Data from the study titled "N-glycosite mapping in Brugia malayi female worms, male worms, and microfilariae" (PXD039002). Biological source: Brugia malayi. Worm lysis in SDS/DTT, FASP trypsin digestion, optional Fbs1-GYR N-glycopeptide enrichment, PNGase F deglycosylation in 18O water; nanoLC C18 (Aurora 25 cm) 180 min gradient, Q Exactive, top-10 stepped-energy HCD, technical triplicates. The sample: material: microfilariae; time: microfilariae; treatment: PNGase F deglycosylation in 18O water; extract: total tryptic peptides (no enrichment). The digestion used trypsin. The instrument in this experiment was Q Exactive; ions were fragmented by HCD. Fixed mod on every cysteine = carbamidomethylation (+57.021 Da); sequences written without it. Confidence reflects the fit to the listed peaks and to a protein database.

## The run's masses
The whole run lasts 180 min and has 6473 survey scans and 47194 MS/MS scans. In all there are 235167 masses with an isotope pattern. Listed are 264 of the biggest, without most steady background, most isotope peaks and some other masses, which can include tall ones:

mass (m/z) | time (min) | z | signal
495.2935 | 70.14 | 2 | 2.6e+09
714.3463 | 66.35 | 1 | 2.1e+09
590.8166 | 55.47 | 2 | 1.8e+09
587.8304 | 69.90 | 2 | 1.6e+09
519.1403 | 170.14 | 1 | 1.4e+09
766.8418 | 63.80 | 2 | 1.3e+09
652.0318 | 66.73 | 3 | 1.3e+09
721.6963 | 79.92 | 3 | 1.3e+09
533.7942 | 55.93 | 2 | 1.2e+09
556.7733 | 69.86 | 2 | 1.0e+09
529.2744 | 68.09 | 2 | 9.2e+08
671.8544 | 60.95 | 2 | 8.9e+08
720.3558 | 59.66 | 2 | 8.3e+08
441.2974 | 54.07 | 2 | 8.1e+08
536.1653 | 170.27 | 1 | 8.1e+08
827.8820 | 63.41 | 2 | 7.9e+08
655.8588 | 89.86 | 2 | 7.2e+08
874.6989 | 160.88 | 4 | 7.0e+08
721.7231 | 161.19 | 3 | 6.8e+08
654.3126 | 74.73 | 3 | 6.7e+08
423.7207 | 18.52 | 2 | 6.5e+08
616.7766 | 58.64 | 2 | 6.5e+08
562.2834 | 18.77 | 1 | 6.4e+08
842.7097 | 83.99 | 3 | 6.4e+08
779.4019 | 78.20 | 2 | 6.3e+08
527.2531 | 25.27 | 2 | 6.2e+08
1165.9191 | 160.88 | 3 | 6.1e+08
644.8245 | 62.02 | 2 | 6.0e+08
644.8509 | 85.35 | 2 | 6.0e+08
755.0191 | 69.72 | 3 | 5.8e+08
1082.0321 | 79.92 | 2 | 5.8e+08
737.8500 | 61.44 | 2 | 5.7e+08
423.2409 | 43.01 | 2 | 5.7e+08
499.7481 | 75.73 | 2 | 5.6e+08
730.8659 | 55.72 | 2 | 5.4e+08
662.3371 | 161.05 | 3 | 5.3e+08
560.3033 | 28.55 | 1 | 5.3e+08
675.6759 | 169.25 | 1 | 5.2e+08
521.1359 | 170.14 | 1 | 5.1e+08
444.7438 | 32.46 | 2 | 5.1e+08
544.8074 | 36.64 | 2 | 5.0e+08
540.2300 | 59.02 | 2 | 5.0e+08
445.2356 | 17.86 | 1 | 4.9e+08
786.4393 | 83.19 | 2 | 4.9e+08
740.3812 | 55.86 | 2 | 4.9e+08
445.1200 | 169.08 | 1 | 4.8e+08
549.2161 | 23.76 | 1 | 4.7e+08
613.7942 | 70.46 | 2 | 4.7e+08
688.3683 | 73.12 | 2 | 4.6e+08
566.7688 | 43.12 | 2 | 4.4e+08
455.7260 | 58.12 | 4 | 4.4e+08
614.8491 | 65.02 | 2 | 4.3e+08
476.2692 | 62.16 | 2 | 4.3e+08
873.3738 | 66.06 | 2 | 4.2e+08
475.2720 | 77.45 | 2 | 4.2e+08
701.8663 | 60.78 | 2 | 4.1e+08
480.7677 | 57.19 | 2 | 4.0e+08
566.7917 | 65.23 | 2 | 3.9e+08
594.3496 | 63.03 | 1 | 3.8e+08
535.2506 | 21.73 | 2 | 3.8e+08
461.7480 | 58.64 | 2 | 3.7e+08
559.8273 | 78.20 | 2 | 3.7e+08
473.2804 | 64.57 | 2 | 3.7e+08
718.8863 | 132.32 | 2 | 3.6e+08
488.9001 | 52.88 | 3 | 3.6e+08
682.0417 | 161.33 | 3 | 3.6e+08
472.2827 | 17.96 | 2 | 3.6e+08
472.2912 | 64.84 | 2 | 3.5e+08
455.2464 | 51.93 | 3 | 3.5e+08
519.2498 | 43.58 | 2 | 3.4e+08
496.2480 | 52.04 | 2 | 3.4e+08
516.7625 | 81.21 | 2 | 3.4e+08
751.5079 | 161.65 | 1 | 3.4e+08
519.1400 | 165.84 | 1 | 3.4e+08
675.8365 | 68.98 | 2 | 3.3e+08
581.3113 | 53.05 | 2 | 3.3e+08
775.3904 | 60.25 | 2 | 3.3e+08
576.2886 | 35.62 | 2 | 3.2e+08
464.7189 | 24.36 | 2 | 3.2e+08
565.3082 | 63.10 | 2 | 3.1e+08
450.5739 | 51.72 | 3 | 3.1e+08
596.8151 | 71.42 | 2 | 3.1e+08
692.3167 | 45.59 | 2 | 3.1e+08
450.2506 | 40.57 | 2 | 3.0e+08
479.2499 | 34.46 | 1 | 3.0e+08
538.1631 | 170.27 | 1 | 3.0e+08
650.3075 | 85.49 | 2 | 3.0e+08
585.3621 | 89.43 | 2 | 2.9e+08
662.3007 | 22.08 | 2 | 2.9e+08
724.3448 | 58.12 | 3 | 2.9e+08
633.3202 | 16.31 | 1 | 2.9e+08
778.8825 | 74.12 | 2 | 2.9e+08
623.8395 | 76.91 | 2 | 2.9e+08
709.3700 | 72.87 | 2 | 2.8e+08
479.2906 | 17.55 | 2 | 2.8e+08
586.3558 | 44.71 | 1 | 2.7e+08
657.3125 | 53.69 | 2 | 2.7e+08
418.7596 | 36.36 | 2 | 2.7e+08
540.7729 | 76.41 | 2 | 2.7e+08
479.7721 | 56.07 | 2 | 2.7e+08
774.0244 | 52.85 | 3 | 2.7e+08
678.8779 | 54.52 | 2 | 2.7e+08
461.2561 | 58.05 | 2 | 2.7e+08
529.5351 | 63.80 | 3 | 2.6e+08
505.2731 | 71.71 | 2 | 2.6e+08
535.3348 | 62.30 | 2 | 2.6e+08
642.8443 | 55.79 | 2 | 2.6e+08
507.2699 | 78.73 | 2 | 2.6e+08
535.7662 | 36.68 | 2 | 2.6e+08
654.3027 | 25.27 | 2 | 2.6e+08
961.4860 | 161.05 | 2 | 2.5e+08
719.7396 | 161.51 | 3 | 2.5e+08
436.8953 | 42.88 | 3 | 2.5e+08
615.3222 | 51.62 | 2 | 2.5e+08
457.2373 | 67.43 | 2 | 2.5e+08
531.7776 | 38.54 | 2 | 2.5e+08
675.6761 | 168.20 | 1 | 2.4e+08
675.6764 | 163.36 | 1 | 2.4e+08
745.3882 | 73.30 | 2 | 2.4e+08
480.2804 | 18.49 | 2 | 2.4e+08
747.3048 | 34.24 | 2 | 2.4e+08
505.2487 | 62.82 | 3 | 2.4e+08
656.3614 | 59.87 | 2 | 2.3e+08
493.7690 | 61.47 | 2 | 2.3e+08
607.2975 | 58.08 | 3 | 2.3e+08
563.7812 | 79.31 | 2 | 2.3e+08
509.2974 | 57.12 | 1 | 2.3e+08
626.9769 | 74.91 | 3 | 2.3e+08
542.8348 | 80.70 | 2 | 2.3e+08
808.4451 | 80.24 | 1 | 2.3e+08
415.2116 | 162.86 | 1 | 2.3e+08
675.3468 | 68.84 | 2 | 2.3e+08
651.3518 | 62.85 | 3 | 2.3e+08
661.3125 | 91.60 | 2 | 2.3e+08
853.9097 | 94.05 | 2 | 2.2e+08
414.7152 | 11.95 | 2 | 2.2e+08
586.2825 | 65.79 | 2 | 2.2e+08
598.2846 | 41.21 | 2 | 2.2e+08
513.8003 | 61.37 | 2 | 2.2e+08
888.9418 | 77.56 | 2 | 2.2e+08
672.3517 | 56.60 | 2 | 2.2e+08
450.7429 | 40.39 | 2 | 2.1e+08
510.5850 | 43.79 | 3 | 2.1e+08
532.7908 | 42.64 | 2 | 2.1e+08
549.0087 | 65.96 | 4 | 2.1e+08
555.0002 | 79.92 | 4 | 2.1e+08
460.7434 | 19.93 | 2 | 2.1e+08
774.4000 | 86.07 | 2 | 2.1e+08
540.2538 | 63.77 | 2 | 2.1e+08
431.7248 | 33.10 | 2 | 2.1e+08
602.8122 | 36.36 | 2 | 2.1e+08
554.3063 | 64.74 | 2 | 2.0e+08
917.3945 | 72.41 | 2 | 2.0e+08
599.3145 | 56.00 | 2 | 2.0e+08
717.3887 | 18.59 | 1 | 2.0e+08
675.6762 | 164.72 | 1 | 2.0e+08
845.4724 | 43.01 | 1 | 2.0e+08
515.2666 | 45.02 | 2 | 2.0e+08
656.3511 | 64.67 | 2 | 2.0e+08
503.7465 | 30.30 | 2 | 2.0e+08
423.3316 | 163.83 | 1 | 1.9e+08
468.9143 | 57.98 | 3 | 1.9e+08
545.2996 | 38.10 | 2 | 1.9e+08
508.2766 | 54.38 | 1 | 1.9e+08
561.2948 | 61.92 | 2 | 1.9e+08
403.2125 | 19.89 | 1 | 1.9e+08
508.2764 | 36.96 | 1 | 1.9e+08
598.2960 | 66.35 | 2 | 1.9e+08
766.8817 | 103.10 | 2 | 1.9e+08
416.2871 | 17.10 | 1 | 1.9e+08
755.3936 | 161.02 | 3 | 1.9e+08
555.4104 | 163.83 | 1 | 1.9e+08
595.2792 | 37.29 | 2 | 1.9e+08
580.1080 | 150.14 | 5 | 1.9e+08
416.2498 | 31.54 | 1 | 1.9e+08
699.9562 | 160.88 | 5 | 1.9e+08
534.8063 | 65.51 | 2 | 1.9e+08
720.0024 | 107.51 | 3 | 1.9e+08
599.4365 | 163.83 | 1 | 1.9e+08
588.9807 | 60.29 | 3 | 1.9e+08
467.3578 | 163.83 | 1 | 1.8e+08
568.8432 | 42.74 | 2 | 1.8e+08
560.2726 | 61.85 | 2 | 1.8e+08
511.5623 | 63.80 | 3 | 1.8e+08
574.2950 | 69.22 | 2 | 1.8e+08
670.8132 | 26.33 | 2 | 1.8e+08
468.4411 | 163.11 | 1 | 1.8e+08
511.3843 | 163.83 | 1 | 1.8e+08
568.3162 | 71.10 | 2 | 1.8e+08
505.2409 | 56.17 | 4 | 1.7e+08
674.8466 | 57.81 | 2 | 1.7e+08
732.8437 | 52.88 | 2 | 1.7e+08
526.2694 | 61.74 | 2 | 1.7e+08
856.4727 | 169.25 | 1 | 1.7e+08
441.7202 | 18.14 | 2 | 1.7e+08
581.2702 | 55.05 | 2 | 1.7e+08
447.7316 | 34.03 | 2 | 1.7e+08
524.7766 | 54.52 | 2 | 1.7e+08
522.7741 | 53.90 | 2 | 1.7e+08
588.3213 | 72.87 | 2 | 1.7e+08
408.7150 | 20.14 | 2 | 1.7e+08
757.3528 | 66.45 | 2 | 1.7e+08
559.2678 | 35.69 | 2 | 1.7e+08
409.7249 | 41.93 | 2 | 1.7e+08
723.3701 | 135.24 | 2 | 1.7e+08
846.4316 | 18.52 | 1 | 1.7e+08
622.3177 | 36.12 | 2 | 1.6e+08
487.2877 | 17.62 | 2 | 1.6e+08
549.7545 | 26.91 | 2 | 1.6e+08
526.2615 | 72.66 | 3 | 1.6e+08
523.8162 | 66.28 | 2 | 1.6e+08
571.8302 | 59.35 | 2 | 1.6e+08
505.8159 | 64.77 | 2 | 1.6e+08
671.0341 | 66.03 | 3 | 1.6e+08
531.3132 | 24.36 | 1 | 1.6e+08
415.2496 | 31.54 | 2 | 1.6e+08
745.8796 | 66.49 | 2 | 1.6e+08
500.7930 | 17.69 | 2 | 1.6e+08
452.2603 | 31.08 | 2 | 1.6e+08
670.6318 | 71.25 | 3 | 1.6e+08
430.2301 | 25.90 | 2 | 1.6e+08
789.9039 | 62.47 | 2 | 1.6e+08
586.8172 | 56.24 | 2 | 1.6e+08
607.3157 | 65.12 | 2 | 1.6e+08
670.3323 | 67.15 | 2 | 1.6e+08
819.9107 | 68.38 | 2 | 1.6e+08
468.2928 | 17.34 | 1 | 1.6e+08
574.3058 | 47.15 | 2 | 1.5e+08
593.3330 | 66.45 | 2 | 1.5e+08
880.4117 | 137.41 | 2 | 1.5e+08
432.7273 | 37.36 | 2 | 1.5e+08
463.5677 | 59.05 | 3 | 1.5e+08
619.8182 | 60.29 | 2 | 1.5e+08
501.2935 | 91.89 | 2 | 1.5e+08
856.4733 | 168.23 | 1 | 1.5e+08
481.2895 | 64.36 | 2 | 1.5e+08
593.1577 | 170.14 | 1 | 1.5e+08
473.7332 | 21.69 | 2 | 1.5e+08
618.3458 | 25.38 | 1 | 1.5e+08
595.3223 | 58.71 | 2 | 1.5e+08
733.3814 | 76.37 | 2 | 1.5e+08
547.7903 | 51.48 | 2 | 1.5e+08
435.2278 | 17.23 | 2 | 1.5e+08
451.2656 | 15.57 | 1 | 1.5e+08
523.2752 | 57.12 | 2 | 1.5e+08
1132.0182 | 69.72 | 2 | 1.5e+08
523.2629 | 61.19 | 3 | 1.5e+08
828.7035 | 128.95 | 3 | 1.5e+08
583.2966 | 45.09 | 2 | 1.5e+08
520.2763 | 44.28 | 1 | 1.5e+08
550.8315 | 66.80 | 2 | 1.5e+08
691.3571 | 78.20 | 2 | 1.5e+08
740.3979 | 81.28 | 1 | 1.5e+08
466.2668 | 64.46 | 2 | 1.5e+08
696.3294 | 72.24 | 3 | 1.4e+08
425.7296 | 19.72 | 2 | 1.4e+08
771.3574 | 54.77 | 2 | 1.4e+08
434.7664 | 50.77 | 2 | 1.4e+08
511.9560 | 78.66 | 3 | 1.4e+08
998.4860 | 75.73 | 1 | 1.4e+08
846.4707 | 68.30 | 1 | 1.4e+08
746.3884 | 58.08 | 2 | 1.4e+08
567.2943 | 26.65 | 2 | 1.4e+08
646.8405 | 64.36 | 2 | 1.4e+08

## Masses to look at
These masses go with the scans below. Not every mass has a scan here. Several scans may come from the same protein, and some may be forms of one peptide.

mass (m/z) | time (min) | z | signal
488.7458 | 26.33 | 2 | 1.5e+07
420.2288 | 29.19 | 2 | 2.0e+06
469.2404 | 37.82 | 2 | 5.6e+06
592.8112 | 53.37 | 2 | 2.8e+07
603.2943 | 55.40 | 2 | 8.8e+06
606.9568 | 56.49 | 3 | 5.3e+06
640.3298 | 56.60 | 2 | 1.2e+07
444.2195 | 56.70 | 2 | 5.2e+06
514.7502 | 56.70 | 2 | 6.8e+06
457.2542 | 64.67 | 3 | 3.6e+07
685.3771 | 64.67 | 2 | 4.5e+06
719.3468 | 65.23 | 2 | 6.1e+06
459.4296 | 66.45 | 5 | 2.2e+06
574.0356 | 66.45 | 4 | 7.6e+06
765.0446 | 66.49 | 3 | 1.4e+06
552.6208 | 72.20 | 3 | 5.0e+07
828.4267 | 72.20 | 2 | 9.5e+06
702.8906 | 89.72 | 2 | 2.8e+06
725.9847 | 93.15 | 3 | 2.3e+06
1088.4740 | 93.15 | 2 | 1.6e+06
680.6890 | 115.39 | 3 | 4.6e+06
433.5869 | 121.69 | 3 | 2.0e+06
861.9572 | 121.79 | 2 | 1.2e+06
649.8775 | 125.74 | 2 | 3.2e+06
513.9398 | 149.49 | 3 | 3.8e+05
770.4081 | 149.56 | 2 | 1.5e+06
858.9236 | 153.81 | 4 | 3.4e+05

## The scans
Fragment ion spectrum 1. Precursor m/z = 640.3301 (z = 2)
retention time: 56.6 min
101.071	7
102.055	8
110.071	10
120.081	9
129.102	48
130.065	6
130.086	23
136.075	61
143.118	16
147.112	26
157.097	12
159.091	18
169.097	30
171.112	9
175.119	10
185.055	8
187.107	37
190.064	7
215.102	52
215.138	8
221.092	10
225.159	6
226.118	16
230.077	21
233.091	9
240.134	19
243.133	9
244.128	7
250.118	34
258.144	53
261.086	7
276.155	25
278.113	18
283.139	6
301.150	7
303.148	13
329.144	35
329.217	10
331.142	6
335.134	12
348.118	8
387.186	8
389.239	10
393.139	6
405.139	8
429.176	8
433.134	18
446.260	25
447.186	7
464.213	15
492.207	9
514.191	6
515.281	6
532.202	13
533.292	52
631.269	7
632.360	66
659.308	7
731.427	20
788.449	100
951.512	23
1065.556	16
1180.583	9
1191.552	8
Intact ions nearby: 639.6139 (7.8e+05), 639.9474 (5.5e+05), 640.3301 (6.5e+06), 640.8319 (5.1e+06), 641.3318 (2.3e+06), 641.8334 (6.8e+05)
Rank 1: VDNYGVVSGLEK
Confidence in the match: 0.99
From: cathepsin X (CPZ-1, Q6E7B0)
Annotation: {"147.112": "y1", "276.155": "y2", "389.239": "y3", "446.260": "y4", "533.292": "y5", "632.360": "y6", "731.427": "y7", "788.449": "y8", "951.512": "y9", "1065.556": "y10", "1180.583": "y11", "215.102": "b2", "329.144": "b3", "492.207": "b4", "129.102": "y1-H2O", "130.086": "y1-NH3", "258.144": "y2-H2O", "515.281": "y5-H2O", "532.202": "b5-NH3", "631.269": "b6-NH3", "187.107": "a2", "301.150": "a3", "464.213": "a4", "143.118": "internal GL-CO", "157.097": "internal GV", "171.112": "internal GL", "215.138": "internal LE-CO", "221.092": "internal YG", "226.118": "internal VSG-H2O", "230.077": "internal DN", "243.133": "internal LE", "244.128": "internal VSG", "250.118": "internal NY-CO", "278.113": "internal NY", "335.134": "internal NYG", "387.186": "internal SGLE", "393.139": "internal DNY", "102.055": "imm. E", "136.075": "imm. Y"}

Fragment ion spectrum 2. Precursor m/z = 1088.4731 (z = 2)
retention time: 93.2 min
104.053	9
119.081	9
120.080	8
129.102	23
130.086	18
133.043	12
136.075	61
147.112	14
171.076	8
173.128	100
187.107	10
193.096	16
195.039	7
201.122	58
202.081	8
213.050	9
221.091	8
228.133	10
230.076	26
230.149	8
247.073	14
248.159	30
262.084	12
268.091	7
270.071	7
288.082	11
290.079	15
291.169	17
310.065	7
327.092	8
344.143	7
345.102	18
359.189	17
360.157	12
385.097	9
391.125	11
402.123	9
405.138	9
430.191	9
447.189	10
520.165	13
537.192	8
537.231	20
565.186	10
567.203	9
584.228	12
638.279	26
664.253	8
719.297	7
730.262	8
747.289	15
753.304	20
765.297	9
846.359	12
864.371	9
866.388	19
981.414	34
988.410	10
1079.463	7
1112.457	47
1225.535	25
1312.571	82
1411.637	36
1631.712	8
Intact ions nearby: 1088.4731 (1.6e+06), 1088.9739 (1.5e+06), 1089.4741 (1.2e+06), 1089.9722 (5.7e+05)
Rank 1: SINDDGYVSLMDLDTCETK
Confidence in the match: 0.99
From: Eukaryotic translation initiation factor 5A (Bm14036, A0A0I9R327)
Annotation: {"147.112": "y1", "248.159": "y2", "537.231": "y4", "638.279": "y5", "753.304": "y6", "866.388": "y7", "981.414": "y8", "1112.457": "y9", "1225.535": "y10", "1312.571": "y11", "1411.637": "y12", "1631.712": "y14", "988.410": "y17++", "201.122": "b2", "430.191": "b4", "765.297": "b7", "864.371": "b8", "129.102": "y1-H2O", "130.086": "y1-NH3", "230.149": "y2-H2O", "359.189": "y3-H2O", "584.228": "b6-H2O", "747.289": "b7-H2O", "846.359": "b8-H2O", "173.128": "a2", "1079.463": "precursor-H2O++", "187.107": "internal VS", "193.096": "internal GY-CO", "202.081": "internal ND-CO", "221.091": "internal GY", "228.133": "internal IN", "230.076": "internal ND", "247.073": "internal MD", "262.084": "internal TC", "288.082": "internal DDG", "290.079": "internal CE", "344.143": "internal DLD", "345.102": "internal NDD", "360.157": "internal LMD", "391.125": "internal TCE", "402.123": "internal NDDG", "447.189": "internal SLMD", "104.053": "imm. M", "133.043": "imm. C(cam)", "136.075": "imm. Y"}

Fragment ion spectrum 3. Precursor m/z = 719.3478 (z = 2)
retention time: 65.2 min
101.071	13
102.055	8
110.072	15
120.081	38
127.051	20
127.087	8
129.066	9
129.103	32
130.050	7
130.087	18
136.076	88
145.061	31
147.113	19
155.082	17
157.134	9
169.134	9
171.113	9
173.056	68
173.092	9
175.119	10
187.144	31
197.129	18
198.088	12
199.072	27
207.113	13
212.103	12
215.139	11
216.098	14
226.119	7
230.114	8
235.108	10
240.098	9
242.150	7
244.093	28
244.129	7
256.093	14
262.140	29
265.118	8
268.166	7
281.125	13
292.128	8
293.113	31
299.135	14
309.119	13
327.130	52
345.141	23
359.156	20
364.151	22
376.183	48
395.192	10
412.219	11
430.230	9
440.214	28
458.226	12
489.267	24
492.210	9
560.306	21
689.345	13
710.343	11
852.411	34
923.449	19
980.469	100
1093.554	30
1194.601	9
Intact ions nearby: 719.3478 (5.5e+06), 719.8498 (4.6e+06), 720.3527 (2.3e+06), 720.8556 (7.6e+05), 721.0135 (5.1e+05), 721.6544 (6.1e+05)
Rank 1: N[Deamidated]GATLGAYEAINDK
Confidence in the match: 0.99
From: Malate dehydrogenase (bma-mdh-1, A0A0H5S0U1)
Annotation: {"147.113": "y1", "262.140": "y2", "376.183": "y3", "489.267": "y4", "560.306": "y5", "689.345": "y6", "852.411": "y7", "923.449": "y8", "980.469": "y9", "1093.554": "y10", "1194.601": "y11", "173.056": "b2", "244.093": "b3", "345.141": "b4", "458.226": "b5", "129.103": "y1-H2O", "130.087": "y1-NH3", "244.129": "y2-H2O", "359.156": "y3-NH3", "327.130": "b4-H2O", "440.214": "b5-H2O", "145.061": "a2", "216.098": "a3", "430.230": "a5", "710.343": "precursor-H2O++", "101.071": "internal GA-CO", "129.066": "internal GA", "155.082": "internal AT-H2O", "171.113": "internal LG", "173.092": "internal AT", "187.144": "internal TL-CO", "197.129": "internal TL-H2O", "207.113": "internal AY-CO", "212.103": "internal GAT-H2O", "215.139": "internal TL", "230.114": "internal GAT", "235.108": "internal AY", "242.150": "internal LGA", "265.118": "internal YE-CO", "292.128": "internal GAY", "293.113": "internal YE", "364.151": "internal AYE", "102.055": "imm. E", "136.076": "imm. Y"}

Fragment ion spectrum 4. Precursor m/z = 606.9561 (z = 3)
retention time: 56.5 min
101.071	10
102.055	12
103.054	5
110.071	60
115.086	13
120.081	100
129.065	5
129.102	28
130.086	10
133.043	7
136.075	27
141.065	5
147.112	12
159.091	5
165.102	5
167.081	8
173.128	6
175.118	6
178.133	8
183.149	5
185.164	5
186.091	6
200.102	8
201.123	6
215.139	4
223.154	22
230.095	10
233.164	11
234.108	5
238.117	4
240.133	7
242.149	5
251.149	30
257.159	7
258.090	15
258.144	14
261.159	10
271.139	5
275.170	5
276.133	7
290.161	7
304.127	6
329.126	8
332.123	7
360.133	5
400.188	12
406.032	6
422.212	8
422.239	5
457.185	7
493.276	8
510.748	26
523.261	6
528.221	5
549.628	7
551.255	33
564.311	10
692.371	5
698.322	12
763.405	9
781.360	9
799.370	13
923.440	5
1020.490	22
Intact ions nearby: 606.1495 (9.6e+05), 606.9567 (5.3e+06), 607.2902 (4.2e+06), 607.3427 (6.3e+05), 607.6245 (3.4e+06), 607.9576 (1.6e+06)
Rank 1: unidentified

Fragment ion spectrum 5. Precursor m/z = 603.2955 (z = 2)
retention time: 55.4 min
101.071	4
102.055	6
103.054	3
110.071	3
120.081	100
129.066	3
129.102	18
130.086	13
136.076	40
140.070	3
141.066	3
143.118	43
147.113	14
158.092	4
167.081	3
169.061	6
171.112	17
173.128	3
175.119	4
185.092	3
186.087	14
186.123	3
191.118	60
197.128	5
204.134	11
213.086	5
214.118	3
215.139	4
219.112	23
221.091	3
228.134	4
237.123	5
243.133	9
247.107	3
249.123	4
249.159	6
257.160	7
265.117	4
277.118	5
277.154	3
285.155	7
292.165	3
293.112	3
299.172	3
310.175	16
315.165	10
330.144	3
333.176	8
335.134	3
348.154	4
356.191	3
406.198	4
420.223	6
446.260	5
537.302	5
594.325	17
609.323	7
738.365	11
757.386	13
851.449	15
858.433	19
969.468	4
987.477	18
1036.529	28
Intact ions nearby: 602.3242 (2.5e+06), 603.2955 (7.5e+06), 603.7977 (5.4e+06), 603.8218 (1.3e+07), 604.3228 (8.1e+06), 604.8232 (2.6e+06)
Rank 1: AFETYGGGIYK
Confidence in the match: 0.99
From: cathepsin X (CPZ-1, Q6E7B0)
Annotation: {"147.113": "y1", "310.175": "y2", "537.302": "y5", "594.325": "y6", "757.386": "y7", "858.433": "y8", "987.477": "y9", "219.112": "b2", "348.154": "b3", "129.102": "y1-H2O", "130.086": "y1-NH3", "292.165": "y2-H2O", "969.468": "y9-H2O", "330.144": "b3-H2O", "191.118": "a2", "143.118": "internal GI-CO", "171.112": "internal GI", "221.091": "internal YG", "228.134": "internal GGI", "237.123": "internal TY-CO", "247.107": "internal TY-H2O", "249.123": "internal FE-CO", "249.159": "internal IY-CO", "265.117": "internal TY", "277.118": "internal FE", "277.154": "internal IY", "285.155": "internal GGGI", "335.134": "internal YGGG", "102.055": "imm. E", "120.081": "imm. F", "136.076": "imm. Y"}

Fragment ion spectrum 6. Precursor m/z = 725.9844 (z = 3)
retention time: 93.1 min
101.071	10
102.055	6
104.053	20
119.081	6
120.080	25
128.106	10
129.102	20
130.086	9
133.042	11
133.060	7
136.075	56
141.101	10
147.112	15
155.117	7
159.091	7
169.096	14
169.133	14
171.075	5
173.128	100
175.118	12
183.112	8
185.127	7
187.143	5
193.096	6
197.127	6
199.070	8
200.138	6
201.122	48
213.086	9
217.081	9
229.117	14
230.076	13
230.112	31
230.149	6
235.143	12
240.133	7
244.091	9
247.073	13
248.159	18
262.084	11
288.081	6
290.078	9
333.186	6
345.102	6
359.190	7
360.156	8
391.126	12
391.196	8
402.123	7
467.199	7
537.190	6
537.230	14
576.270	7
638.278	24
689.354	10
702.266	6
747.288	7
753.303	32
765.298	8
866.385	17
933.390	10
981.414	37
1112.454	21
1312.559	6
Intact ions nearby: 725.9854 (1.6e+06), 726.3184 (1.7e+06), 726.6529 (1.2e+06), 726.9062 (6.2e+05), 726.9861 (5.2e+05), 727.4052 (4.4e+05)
Same neutral mass as scan 2, in a different charge state and at about the same time. Shared peaks include scan 2's y2, y4, y5, y6, y7, y8, y9 and y11.
Rank 1: SINDDGYVSLMDLDTCETK
Confidence in the match: 0.99
From: Eukaryotic translation initiation factor 5A (Bm14036, A0A0I9R327)
Annotation: {"147.112": "y1", "248.159": "y2", "537.230": "y4", "638.278": "y5", "753.303": "y6", "866.385": "y7", "981.414": "y8", "1112.454": "y9", "1312.559": "y11", "201.122": "b2", "765.298": "b7", "129.102": "y1-H2O", "130.086": "y1-NH3", "230.149": "y2-H2O", "359.190": "y3-H2O", "183.112": "b2-H2O", "747.288": "b7-H2O", "933.390": "b9-H2O", "173.128": "a2", "199.070": "internal DT-H2O", "217.081": "internal DT", "229.117": "internal DL", "230.076": "internal ND", "247.073": "internal MD", "262.084": "internal TC", "288.081": "internal DDG", "290.078": "internal CE", "345.102": "internal NDD", "360.156": "internal LMD", "391.126": "internal TCE", "402.123": "internal NDDG", "102.055": "imm. E", "104.053": "imm. M", "133.042": "imm. C(cam)", "136.075": "imm. Y"}

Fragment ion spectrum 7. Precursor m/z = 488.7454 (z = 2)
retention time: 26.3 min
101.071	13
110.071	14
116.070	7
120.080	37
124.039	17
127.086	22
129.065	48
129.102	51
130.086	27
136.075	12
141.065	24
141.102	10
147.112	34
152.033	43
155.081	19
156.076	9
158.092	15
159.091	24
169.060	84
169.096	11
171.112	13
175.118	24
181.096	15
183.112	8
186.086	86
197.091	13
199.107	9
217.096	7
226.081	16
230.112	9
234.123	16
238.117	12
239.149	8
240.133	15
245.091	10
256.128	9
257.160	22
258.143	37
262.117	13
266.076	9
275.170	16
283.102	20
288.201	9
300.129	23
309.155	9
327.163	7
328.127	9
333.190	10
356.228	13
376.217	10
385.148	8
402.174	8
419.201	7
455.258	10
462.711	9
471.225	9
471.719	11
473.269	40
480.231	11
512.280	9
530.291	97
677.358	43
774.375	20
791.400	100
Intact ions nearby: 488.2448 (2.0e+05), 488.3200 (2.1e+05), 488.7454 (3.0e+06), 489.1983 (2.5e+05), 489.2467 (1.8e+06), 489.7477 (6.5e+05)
Rank 1: GQNFGPTQK
Confidence in the match: 0.99
From: BMA-GRL-17 (Bma-grl-17, A0A0K0J881)
Annotation: {"147.112": "y1", "275.170": "y2", "376.217": "y3", "473.269": "y4", "530.291": "y5", "677.358": "y6", "791.400": "y7", "186.086": "b2", "300.129": "b3", "129.102": "y1-H2O", "130.086": "y1-NH3", "257.160": "y2-H2O", "258.143": "y2-NH3", "455.258": "y4-H2O", "512.280": "y5-H2O", "774.375": "y7-NH3", "169.060": "b2-NH3", "283.102": "b3-NH3", "158.092": "a2", "480.231": "precursor-NH3++", "127.086": "internal GP-CO", "155.081": "internal GP", "171.112": "internal PT-CO", "181.096": "internal PT-H2O", "199.107": "internal PT", "230.112": "internal TQ", "234.123": "internal NF-CO", "238.117": "internal GPT-H2O", "256.128": "internal GPT", "262.117": "internal NF", "309.155": "internal PTQ-H2O", "327.163": "internal PTQ", "101.071": "imm. Q", "120.080": "imm. F"}

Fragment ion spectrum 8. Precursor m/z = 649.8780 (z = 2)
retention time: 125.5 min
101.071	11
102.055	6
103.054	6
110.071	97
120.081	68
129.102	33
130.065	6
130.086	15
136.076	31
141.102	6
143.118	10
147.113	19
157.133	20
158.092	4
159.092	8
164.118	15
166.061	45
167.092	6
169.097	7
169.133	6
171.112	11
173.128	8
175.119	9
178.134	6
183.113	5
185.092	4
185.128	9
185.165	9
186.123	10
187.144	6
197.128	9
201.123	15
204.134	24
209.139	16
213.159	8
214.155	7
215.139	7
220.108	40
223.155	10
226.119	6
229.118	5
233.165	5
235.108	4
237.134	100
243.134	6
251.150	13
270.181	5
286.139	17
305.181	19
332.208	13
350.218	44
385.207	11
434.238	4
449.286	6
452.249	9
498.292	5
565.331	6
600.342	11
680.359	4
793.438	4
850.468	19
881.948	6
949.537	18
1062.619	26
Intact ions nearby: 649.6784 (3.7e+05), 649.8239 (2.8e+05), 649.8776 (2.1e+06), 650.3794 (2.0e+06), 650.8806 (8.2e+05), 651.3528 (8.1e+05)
Rank 1: VHLVGLDIFTGK
Confidence in the match: 0.65
Competing matches: VHLVGIDIFTGK (0.30)
From: Eukaryotic translation initiation factor 5A (Bm14036, A0A0I9R327)
Annotation under the best match: {"147.113": "y1", "204.134": "y2", "305.181": "y3", "452.249": "y4", "565.331": "y5", "680.359": "y6", "793.438": "y7", "850.468": "y8", "949.537": "y9", "1062.619": "y10", "600.342": "y11++", "237.134": "b2", "350.218": "b3", "449.286": "b4", "129.102": "y1-H2O", "130.086": "y1-NH3", "186.123": "y2-H2O", "434.238": "y4-H2O", "332.208": "b3-H2O", "209.139": "a2", "143.118": "internal GL-CO", "171.112": "internal GL", "185.165": "internal LV-CO", "201.123": "internal LD-CO", "213.159": "internal LV", "223.155": "internal HL-CO", "229.118": "internal LD", "251.150": "internal HL", "270.181": "internal LVG", "286.139": "internal GLD", "385.207": "internal VGLD", "110.071": "imm. H", "120.081": "imm. F"}

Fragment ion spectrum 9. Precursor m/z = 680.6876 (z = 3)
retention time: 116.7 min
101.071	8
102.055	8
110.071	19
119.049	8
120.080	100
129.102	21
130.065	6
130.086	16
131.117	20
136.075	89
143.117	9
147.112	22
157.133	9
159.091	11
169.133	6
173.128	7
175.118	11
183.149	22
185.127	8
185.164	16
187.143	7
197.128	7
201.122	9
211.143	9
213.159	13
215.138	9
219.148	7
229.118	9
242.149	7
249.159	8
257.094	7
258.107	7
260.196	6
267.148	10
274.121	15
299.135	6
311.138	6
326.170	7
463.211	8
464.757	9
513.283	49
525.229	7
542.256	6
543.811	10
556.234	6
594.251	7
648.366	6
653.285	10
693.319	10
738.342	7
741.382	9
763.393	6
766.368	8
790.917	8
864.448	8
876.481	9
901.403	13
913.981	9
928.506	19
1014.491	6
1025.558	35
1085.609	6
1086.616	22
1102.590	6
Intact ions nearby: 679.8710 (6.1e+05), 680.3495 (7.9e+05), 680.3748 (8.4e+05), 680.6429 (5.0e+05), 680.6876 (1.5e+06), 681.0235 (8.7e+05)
Rank 1: unassigned

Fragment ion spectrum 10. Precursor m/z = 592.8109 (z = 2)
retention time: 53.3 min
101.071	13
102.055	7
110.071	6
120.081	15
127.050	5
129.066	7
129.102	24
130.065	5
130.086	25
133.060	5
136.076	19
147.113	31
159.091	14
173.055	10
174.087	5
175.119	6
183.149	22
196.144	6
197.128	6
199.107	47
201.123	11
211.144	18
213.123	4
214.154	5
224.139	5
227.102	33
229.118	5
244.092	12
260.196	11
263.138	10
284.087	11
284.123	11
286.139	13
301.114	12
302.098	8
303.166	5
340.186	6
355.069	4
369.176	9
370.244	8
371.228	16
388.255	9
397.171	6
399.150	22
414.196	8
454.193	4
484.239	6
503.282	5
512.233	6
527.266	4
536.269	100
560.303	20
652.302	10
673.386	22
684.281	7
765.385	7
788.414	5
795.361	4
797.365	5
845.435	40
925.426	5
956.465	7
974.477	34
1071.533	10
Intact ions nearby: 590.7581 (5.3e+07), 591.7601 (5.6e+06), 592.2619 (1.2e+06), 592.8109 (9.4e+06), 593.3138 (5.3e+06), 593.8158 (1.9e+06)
Rank 1: LPEGDLGDQIK
Confidence in the match: 0.99
From: Eukaryotic translation initiation factor 5A (Bm14036, A0A0I9R327)
Annotation: {"147.113": "y1", "260.196": "y2", "388.255": "y3", "503.282": "y4", "560.303": "y5", "673.386": "y6", "788.414": "y7", "845.435": "y8", "974.477": "y9", "1071.533": "y10", "536.269": "y10++", "211.144": "b2", "340.186": "b3", "512.233": "b5", "797.365": "b8", "925.426": "b9", "129.102": "y1-H2O", "130.086": "y1-NH3", "370.244": "y3-H2O", "371.228": "y3-NH3", "956.465": "y9-H2O", "527.266": "y10-H2O++", "183.149": "a2", "484.239": "a5", "173.055": "internal GD", "199.107": "internal PE-CO", "201.123": "internal DL-CO", "227.102": "internal PE", "229.118": "internal DL", "244.092": "internal DQ", "284.087": "internal EGD-H2O", "284.123": "internal PEG", "286.139": "internal GDL", "301.114": "internal GDQ", "302.098": "internal EGD", "399.150": "internal PEGD", "414.196": "internal LGDQ", "101.071": "imm. Q", "102.055": "imm. E"}

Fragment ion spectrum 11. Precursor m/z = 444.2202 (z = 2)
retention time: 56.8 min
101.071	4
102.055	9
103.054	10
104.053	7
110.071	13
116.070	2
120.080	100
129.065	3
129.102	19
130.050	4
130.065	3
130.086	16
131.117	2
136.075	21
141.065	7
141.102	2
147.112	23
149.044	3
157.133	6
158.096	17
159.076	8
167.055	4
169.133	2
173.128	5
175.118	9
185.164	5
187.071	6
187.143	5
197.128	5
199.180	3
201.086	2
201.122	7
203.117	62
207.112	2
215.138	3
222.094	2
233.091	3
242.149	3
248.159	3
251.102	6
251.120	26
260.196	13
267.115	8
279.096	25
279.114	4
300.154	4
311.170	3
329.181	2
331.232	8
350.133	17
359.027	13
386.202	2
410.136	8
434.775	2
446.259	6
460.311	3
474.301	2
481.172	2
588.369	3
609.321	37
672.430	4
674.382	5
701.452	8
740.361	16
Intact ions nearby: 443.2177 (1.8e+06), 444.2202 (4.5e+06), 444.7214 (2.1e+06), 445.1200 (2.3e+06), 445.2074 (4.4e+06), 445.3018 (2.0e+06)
Rank 1: FMYDALK
Confidence in the match: 0.99
From: Regulator of microtubule dynamics protein 1 (A0A8L7SS49)
Annotation: {"147.112": "y1", "260.196": "y2", "331.232": "y3", "446.259": "y4", "609.321": "y5", "740.361": "y6", "279.114": "b2", "129.102": "y1-H2O", "130.086": "y1-NH3", "251.120": "a2", "159.076": "internal DA-CO", "187.071": "internal DA", "251.102": "internal YD-CO", "279.096": "internal YD", "300.154": "internal DAL", "350.133": "internal YDA", "410.136": "internal MYD", "481.172": "internal MYDA", "104.053": "imm. M", "120.080": "imm. F", "136.075": "imm. Y"}

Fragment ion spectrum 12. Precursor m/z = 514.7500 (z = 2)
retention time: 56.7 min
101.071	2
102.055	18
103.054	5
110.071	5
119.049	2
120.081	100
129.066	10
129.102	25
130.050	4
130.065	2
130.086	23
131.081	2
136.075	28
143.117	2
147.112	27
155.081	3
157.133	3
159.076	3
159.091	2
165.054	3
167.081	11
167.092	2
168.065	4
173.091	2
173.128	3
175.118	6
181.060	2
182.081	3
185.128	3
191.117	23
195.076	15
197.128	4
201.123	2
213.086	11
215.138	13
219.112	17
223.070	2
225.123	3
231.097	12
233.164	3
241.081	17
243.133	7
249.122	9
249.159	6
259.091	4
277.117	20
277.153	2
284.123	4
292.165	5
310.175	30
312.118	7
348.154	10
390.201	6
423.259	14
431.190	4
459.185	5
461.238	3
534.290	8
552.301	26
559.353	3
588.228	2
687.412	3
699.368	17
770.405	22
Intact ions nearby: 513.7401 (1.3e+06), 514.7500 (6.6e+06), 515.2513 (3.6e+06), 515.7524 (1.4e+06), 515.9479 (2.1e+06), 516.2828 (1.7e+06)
Rank 1: EEAFELYK
Confidence in the match: 0.99
From: Regulator of microtubule dynamics protein 1 (A0A8L7SS49)
Annotation: {"147.112": "y1", "310.175": "y2", "423.259": "y3", "552.301": "y4", "699.368": "y5", "770.405": "y6", "259.091": "b2", "129.102": "y1-H2O", "130.086": "y1-NH3", "292.165": "y2-H2O", "534.290": "y4-H2O", "241.081": "b2-H2O", "312.118": "b3-H2O", "459.185": "b4-H2O", "588.228": "b5-H2O", "102.055": "a1", "231.097": "a2", "191.117": "internal AF-CO", "215.138": "internal EL-CO", "219.112": "internal AF", "225.123": "internal EL-H2O", "243.133": "internal EL", "249.122": "internal FE-CO", "249.159": "internal LY-CO", "277.117": "internal FE", "277.153": "internal LY", "348.154": "internal EAF", "390.201": "internal FEL", "461.238": "internal AFEL", "120.081": "imm. F", "136.075": "imm. Y"}

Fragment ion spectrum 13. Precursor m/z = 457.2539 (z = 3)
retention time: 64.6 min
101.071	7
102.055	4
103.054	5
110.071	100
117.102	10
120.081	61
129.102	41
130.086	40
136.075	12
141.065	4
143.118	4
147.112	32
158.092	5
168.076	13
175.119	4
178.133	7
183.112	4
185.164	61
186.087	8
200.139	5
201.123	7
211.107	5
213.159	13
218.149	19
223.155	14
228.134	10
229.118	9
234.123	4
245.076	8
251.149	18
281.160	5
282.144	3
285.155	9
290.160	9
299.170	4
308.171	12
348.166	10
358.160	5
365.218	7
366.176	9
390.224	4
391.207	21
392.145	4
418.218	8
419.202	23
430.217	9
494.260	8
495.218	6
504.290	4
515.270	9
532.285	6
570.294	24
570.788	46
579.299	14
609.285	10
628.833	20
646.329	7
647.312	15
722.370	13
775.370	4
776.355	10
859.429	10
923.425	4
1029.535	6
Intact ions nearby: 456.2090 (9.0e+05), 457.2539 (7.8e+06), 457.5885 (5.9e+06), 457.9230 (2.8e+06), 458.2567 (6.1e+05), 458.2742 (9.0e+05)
Rank 1: IVQGLHLDEFAK
Confidence in the match: 0.99
From: Malate dehydrogenase (bma-mdh-1, A0A0H5S0U1)
Annotation: {"147.112": "y1", "218.149": "y2", "365.218": "y3", "183.112": "y3++", "494.260": "y4", "609.285": "y5", "722.370": "y6", "859.429": "y7", "430.217": "y7++", "1029.535": "y9", "515.270": "y9++", "579.299": "y10++", "628.833": "y11++", "213.159": "b2", "129.102": "y1-H2O", "130.086": "y1-NH3", "200.139": "y2-H2O", "201.123": "y2-NH3", "570.294": "y10-H2O++", "570.788": "y10-NH3++", "185.164": "a2", "158.092": "internal QG-CO", "186.087": "internal QG", "223.155": "internal LH-CO", "228.134": "internal VQ", "229.118": "internal LD", "245.076": "internal DE", "251.149": "internal LH", "285.155": "internal VQG", "299.170": "internal QGL", "308.171": "internal GLH", "358.160": "internal LDE", "366.176": "internal HLD", "392.145": "internal DEF", "495.218": "internal HLDE", "101.071": "imm. Q", "102.055": "imm. E", "110.071": "imm. H", "120.081": "imm. F"}

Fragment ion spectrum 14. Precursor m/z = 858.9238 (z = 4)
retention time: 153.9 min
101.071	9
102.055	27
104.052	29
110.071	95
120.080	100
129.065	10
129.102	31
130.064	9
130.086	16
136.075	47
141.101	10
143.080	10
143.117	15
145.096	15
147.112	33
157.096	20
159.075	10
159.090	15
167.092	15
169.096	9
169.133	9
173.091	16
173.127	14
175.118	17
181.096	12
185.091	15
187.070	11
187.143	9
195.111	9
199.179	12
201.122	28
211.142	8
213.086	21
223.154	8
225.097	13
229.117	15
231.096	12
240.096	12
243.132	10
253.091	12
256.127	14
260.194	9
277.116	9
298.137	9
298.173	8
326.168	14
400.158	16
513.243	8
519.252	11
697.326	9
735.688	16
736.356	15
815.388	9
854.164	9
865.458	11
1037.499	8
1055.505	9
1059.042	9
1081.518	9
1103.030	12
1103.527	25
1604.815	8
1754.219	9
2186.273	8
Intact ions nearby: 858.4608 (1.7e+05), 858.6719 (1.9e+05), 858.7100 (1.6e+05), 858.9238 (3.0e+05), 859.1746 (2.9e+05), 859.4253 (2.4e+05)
Rank 1: SPLFDHISASMEGIETIHSLGQTDDFIETLK at M+1
Confidence in the match: 0.90
From: Uncharacterized protein (Bma-mrp-5, A0A4E9EZH1)
Annotation: {"147.112": "y1", "260.194": "y2", "865.458": "y7", "1059.042": "y19++", "185.091": "b2", "298.173": "b3", "697.326": "b6", "1055.505": "b10", "129.102": "y1-H2O", "130.086": "y1-NH3", "1037.499": "b10-H2O", "519.252": "b10-H2O++", "1103.030": "b21-H2O++", "157.096": "a2", "854.164": "precursor-H2O++++", "400.158": "internal FDH", "513.243": "internal LFDH", "101.071": "imm. Q", "102.055": "imm. E", "104.052": "imm. M", "110.071": "imm. H", "120.080": "imm. F", "1103.527": "b21-H2O++ 13C"}

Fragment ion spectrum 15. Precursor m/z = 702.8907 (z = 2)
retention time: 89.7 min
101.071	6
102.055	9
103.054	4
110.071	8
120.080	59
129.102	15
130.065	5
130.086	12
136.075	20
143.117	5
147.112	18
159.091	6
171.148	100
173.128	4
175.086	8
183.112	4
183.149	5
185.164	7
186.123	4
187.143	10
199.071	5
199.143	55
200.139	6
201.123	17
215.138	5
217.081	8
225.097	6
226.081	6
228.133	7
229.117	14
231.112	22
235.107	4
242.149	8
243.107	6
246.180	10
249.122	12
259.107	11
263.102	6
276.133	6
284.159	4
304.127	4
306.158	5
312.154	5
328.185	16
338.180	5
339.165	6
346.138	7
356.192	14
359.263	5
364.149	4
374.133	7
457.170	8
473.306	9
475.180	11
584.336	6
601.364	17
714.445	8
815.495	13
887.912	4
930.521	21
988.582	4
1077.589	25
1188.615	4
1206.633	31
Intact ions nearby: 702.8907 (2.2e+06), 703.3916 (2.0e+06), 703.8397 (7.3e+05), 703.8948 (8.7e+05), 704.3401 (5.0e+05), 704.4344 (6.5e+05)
Rank 1: VVEFDTIQNLVK
Confidence in the match: 0.99
From: Uncharacterized protein (Bma-mrp-5, A0A4E9EZH1)
Annotation: {"147.112": "y1", "246.180": "y2", "359.263": "y3", "473.306": "y4", "601.364": "y5", "714.445": "y6", "815.495": "y7", "930.521": "y8", "1077.589": "y9", "1206.633": "y10", "199.143": "b2", "328.185": "b3", "129.102": "y1-H2O", "130.086": "y1-NH3", "584.336": "y5-NH3", "1188.615": "y10-H2O", "171.148": "a2", "187.143": "internal TI-CO", "199.071": "internal DT-H2O", "200.139": "internal NL-CO", "201.123": "internal VE-CO", "215.138": "internal TI", "217.081": "internal DT", "228.133": "internal NL", "229.117": "internal VE", "235.107": "internal FD-CO", "242.149": "internal IQ", "243.107": "internal QN", "263.102": "internal FD", "346.138": "internal FDT-H2O", "356.192": "internal IQN", "364.149": "internal FDT", "101.071": "imm. Q", "102.055": "imm. E", "120.080": "imm. F"}

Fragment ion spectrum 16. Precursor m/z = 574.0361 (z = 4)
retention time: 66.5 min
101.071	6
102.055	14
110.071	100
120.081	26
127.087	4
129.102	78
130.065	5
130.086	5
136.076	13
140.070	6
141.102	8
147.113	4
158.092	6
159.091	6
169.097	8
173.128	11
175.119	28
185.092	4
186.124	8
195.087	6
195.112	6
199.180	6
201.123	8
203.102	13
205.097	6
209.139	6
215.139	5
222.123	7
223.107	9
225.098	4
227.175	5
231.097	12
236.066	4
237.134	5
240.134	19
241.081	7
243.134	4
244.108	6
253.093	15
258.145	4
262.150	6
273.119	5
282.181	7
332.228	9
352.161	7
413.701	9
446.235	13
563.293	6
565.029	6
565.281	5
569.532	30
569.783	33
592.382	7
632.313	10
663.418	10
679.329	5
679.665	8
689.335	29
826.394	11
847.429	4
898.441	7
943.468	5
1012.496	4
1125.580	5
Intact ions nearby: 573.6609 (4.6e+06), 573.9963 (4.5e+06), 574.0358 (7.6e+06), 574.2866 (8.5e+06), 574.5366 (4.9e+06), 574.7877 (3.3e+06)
Rank 1: EKTEESIDHVISVHGWGVDR
Confidence in the match: 0.90
From: cathepsin X (CPZ-1, Q6E7B0)
Annotation: {"175.119": "y1", "195.112": "y3++", "446.235": "y4", "632.313": "y5", "689.335": "y6", "826.394": "y7", "413.701": "y7++", "1012.496": "y9", "1125.580": "y10", "563.293": "y10++", "679.329": "y18+++", "258.145": "b2", "158.092": "y1-NH3", "273.119": "y2-NH3", "240.134": "b2-H2O", "102.055": "a1", "569.532": "precursor-H2O++++", "569.783": "precursor-NH3++++", "173.128": "internal SI-CO", "195.087": "internal HG", "201.123": "internal SI", "203.102": "internal TE-CO", "209.139": "internal HV-CO", "225.098": "internal DH-CO", "231.097": "internal TE", "237.134": "internal HV", "244.108": "internal GW", "253.093": "internal DH", "352.161": "internal DHV", "110.071": "imm. H", "159.091": "imm. W", "679.665": "y18+++ 13C"}

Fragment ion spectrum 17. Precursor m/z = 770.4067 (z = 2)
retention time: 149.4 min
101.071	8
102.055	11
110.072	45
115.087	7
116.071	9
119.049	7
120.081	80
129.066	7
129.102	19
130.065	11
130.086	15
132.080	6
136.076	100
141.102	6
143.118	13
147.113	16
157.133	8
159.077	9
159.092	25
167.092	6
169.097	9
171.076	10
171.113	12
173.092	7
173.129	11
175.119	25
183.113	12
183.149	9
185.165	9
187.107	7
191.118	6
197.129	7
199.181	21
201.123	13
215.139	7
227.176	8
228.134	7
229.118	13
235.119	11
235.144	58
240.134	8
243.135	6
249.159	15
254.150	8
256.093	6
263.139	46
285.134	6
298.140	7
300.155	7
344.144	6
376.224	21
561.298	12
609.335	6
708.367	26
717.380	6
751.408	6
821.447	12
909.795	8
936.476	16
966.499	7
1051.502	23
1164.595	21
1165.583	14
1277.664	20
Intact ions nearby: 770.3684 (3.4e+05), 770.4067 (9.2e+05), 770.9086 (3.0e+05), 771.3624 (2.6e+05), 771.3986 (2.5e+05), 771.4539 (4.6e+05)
Rank 1: VYLLDDIFASLDR
Confidence in the match: 0.99
From: Uncharacterized protein (Bma-mrp-5, A0A4E9EZH1)
Annotation: {"175.119": "y1", "561.298": "y5", "708.367": "y6", "821.447": "y7", "936.476": "y8", "1051.502": "y9", "1164.595": "y10", "1277.664": "y11", "263.139": "b2", "376.224": "b3", "235.144": "a2", "159.077": "internal AS", "173.129": "internal SL-CO", "183.113": "internal SL-H2O", "199.181": "internal LL-CO", "201.123": "internal SL", "227.176": "internal LL", "229.118": "internal LD", "344.144": "internal LDD", "120.081": "imm. F", "136.076": "imm. Y"}

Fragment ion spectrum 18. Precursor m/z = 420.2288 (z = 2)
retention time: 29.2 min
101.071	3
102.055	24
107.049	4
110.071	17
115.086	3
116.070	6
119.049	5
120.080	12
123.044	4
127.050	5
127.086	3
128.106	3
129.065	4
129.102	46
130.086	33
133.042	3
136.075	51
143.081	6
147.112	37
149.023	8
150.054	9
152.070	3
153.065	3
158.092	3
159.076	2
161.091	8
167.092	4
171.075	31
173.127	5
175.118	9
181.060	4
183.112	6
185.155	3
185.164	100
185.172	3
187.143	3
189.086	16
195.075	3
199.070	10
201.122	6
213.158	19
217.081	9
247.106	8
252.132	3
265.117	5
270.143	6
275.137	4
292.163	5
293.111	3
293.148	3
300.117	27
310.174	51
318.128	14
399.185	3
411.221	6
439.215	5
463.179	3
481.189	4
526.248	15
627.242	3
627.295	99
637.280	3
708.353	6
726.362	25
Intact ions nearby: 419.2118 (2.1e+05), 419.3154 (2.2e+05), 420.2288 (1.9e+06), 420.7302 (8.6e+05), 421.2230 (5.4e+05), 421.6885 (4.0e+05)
Rank 1: IVTSEYK
Confidence in the match: 0.99
From: cathepsin X (CPZ-1, Q6E7B0)
Annotation: {"147.112": "y1", "310.174": "y2", "439.215": "y3", "526.248": "y4", "627.295": "y5", "726.362": "y6", "213.158": "b2", "129.102": "y1-H2O", "130.086": "y1-NH3", "292.163": "y2-H2O", "293.148": "y2-NH3", "708.353": "y6-H2O", "185.164": "a2", "411.221": "precursor-H2O++", "161.091": "internal TS-CO", "171.075": "internal TS-H2O", "173.127": "internal VT-CO", "183.112": "internal VT-H2O", "189.086": "internal TS", "199.070": "internal SE-H2O", "201.122": "internal VT", "217.081": "internal SE", "265.117": "internal EY-CO", "293.111": "internal EY", "300.117": "internal TSE-H2O", "318.128": "internal TSE", "481.189": "internal TSEY", "102.055": "imm. E", "136.075": "imm. Y"}

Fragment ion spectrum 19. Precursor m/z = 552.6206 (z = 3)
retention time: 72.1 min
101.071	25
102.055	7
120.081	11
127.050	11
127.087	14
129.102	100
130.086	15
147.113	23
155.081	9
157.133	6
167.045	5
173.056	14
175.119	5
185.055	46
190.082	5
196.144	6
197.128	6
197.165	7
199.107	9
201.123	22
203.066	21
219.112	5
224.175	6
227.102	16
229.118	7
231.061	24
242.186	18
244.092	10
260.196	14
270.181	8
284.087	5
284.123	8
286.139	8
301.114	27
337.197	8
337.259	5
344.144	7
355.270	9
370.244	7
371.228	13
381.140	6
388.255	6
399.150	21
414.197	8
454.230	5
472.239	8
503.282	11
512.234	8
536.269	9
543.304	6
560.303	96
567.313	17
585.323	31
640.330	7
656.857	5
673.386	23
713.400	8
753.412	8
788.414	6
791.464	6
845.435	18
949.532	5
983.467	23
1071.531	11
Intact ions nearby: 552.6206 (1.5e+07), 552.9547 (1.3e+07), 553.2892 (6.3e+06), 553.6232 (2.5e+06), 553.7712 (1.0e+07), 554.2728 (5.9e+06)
Relative to scan 10, the neutral mass is about 471.23 Da heavier. The peaks in common include that scan's y3, y4, y5, y6, y7, y8, y10 and y10++. Moved by the same mass: scan 10's b5 to 983.467 (b9 here).
Rank 1: DDLKLPEGDLGDQIK
Confidence in the match: 0.99
From: Eukaryotic translation initiation factor 5A (Bm14036, A0A0I9R327)
Annotation: {"147.113": "y1", "260.196": "y2", "388.255": "y3", "503.282": "y4", "560.303": "y5", "673.386": "y6", "337.197": "y6++", "788.414": "y7", "845.435": "y8", "1071.531": "y10", "536.269": "y10++", "656.857": "y12++", "713.400": "y13++", "231.061": "b2", "344.144": "b3", "472.239": "b4", "585.323": "b5", "983.467": "b9", "129.102": "y1-H2O", "130.086": "y1-NH3", "242.186": "y2-H2O", "370.244": "y3-H2O", "371.228": "y3-NH3", "454.230": "b4-H2O", "567.313": "b5-H2O", "203.066": "a2", "173.056": "internal GD", "199.107": "internal PE-CO", "201.123": "internal DL-CO", "227.102": "internal PE", "229.118": "internal DL", "244.092": "internal DQ", "284.123": "internal PEG", "286.139": "internal GDL", "301.114": "internal GDQ", "355.270": "internal LKL", "399.150": "internal PEGD", "414.197": "internal LGDQ", "512.234": "internal PEGDL", "101.071": "imm. Q", "102.055": "imm. E"}

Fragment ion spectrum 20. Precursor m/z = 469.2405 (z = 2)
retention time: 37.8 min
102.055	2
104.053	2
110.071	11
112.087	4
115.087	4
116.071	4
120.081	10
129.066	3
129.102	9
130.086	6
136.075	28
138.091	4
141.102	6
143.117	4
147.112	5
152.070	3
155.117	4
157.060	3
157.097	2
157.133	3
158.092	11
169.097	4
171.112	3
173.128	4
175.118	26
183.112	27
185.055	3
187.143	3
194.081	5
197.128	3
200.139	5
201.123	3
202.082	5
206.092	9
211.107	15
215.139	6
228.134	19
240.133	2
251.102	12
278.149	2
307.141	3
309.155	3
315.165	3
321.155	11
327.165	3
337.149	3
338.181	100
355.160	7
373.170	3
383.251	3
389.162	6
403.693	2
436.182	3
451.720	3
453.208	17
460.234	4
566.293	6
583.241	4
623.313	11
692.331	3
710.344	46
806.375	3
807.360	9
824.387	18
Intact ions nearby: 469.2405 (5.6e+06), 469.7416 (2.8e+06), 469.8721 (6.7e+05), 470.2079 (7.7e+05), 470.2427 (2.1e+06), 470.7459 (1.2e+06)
Rank 1: LNSGIDYR
Confidence in the match: 0.99
From: U6 snRNA-associated Sm-like protein LSm6 (bma-lsm-6, A0A0I9NA30)
Annotation: {"175.118": "y1", "338.181": "y2", "453.208": "y3", "566.293": "y4", "623.313": "y5", "710.344": "y6", "824.387": "y7", "228.134": "b2", "315.165": "b3", "158.092": "y1-NH3", "321.155": "y2-NH3", "436.182": "y3-NH3", "692.331": "y6-H2O", "806.375": "y7-H2O", "807.360": "y7-NH3", "403.693": "y7-H2O++", "211.107": "b2-NH3", "355.160": "b4-NH3", "200.139": "a2", "460.234": "precursor-H2O++", "143.117": "internal GI-CO", "171.112": "internal GI", "202.082": "internal NS", "373.170": "internal SGID", "112.087": "imm. R-NH3", "136.075": "imm. Y"}

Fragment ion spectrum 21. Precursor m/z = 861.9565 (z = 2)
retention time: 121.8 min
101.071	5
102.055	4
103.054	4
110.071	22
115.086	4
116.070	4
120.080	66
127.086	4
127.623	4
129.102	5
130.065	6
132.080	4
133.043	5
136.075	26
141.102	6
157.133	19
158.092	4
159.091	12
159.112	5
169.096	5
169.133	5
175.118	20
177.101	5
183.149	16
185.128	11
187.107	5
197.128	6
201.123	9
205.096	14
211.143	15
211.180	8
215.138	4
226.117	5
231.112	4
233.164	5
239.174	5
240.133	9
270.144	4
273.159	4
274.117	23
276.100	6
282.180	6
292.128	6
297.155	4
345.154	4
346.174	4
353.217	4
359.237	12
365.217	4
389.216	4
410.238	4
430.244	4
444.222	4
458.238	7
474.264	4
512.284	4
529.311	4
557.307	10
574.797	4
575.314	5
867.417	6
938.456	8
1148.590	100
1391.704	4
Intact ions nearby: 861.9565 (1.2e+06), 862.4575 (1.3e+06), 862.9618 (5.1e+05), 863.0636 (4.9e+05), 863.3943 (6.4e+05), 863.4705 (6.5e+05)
Rank 1: ALFGSVPLATYEDALR
Confidence in the match: 0.99
From: Regulator of microtubule dynamics protein 1 (A0A8L7SS49)
Annotation: {"175.118": "y1", "359.237": "y3", "474.264": "y4", "867.417": "y7", "938.456": "y8", "1148.590": "y10", "574.797": "y10++", "1391.704": "y13", "185.128": "b2", "389.216": "b4", "575.314": "b6", "158.092": "y1-NH3", "458.238": "b5-H2O", "557.307": "b6-H2O", "157.133": "a2", "159.112": "internal SV-CO", "169.096": "internal SV-H2O", "169.133": "internal VP-CO", "177.101": "internal FG-CO", "183.149": "internal PL-CO", "187.107": "internal SV", "197.128": "internal VP", "205.096": "internal FG", "211.143": "internal PL", "274.117": "internal FGS-H2O", "282.180": "internal PLA", "292.128": "internal FGS", "102.055": "imm. E", "120.080": "imm. F", "136.075": "imm. Y"}

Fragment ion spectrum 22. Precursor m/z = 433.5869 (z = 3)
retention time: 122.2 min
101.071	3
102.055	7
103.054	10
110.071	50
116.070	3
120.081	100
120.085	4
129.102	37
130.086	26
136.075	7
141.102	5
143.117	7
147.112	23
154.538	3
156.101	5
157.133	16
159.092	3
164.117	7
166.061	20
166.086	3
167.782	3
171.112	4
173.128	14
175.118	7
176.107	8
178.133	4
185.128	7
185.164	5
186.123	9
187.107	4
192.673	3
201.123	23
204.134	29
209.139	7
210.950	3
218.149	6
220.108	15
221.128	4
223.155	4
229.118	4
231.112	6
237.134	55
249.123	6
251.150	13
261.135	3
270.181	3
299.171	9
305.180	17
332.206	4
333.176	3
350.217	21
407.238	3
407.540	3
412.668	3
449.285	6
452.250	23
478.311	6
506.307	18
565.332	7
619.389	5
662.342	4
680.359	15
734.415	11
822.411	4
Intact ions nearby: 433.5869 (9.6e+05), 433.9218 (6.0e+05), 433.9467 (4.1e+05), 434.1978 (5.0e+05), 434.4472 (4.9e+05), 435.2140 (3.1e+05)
Rank 1: VHLVGLDIFTGK
Confidence in the match: 0.65
Competing matches: VHLVGIDIFTGK (0.30)
From: Eukaryotic translation initiation factor 5A (Bm14036, A0A0I9R327)
Annotation under the best match: {"147.112": "y1", "204.134": "y2", "305.180": "y3", "452.250": "y4", "565.332": "y5", "680.359": "y6", "237.134": "b2", "350.217": "b3", "449.285": "b4", "506.307": "b5", "619.389": "b6", "734.415": "b7", "129.102": "y1-H2O", "130.086": "y1-NH3", "186.123": "y2-H2O", "187.107": "y2-NH3", "662.342": "y6-H2O", "332.206": "b3-H2O", "209.139": "a2", "478.311": "a5", "143.117": "internal GL-CO", "171.112": "internal GL", "201.123": "internal LD-CO", "221.128": "internal FT-CO", "223.155": "internal HL-CO", "229.118": "internal LD", "231.112": "internal FT-H2O", "249.123": "internal FT", "251.150": "internal HL", "270.181": "internal LVG", "407.238": "internal HLVG", "110.071": "imm. H", "120.081": "imm. F"}

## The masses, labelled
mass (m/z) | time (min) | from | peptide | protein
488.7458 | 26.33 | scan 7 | GQNFGPTQK | Bma-grl-17
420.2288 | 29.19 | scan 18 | IVTSEYK | CPZ-1
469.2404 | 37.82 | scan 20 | LNSGIDYR | bma-lsm-6
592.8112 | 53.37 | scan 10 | LPEGDLGDQIK | Eukaryotic translation initiation factor 5A (A0A0I9R327)
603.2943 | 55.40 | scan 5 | AFETYGGGIYK | CPZ-1
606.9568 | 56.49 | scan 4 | unlabelled | -
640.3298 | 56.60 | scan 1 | VDNYGVVSGLEK | CPZ-1
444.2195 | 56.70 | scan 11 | FMYDALK | Regulator of microtubule dynamics protein 1 (A0A8L7SS49)
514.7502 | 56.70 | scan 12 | EEAFELYK | Regulator of microtubule dynamics protein 1 (A0A8L7SS49)
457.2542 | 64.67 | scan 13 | IVQGLHLDEFAK | bma-mdh-1
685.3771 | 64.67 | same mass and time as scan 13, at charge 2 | IVQGLHLDEFAK | bma-mdh-1
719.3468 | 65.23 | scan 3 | N[Deamidated]GATLGAYEAINDK | bma-mdh-1
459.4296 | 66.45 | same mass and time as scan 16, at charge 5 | EKTEESIDHVISVHGWGVDR | CPZ-1
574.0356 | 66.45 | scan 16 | EKTEESIDHVISVHGWGVDR | CPZ-1
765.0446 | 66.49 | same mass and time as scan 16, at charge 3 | EKTEESIDHVISVHGWGVDR | CPZ-1
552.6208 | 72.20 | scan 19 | DDLKLPEGDLGDQIK | Eukaryotic translation initiation factor 5A (A0A0I9R327)
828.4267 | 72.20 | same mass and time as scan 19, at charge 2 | DDLKLPEGDLGDQIK | Eukaryotic translation initiation factor 5A (A0A0I9R327)
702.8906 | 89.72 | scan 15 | VVEFDTIQNLVK | Bma-mrp-5
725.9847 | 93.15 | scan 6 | SINDDGYVSLMDLDTCETK | Eukaryotic translation initiation factor 5A (A0A0I9R327)
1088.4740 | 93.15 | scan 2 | SINDDGYVSLMDLDTCETK | Eukaryotic translation initiation factor 5A (A0A0I9R327)
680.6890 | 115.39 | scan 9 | unlabelled | -
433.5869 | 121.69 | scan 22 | VHLVGLDIFTGK (I or L uncertain) | Eukaryotic translation initiation factor 5A (A0A0I9R327)
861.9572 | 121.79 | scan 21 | ALFGSVPLATYEDALR | Regulator of microtubule dynamics protein 1 (A0A8L7SS49)
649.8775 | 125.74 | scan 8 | VHLVGLDIFTGK (I or L uncertain) | Eukaryotic translation initiation factor 5A (A0A0I9R327)
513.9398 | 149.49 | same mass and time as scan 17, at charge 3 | VYLLDDIFASLDR | Bma-mrp-5
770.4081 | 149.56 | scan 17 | VYLLDDIFASLDR | Bma-mrp-5
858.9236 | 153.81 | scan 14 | SPLFDHISASMEGIETIHSLGQTDDFIETLK at M+1 | Bma-mrp-5

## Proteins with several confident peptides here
- Scans 1, 5, 16 and 18: 4 peptides of cathepsin X (CPZ-1, Q6E7B0). These scans cover residues 198-209, 229-259 and 284-290 of its 311 residues.
- Scans 2, 6, 8, 10, 19 and 22: 4 peptides of Eukaryotic translation initiation factor 5A (Bm14036, A0A0I9R327). These scans cover residues 59-70 and 96-129 of its 164 residues.
- Scans 3 and 13: 2 peptides of Malate dehydrogenase (bma-mdh-1, A0A0H5S0U1). These scans cover residues 208-221 and 303-314 of its 336 residues.
- Scans 11, 12 and 21: 3 peptides of Regulator of microtubule dynamics protein 1 (A0A8L7SS49). These scans cover residues 134-140, 225-240 and 271-278 of its 312 residues.
- Scans 14, 15 and 17: 3 peptides of Uncharacterized protein (Bma-mrp-5, A0A4E9EZH1). These scans cover residues 642-654, 1003-1033 and 1360-1371 of its 1474 residues.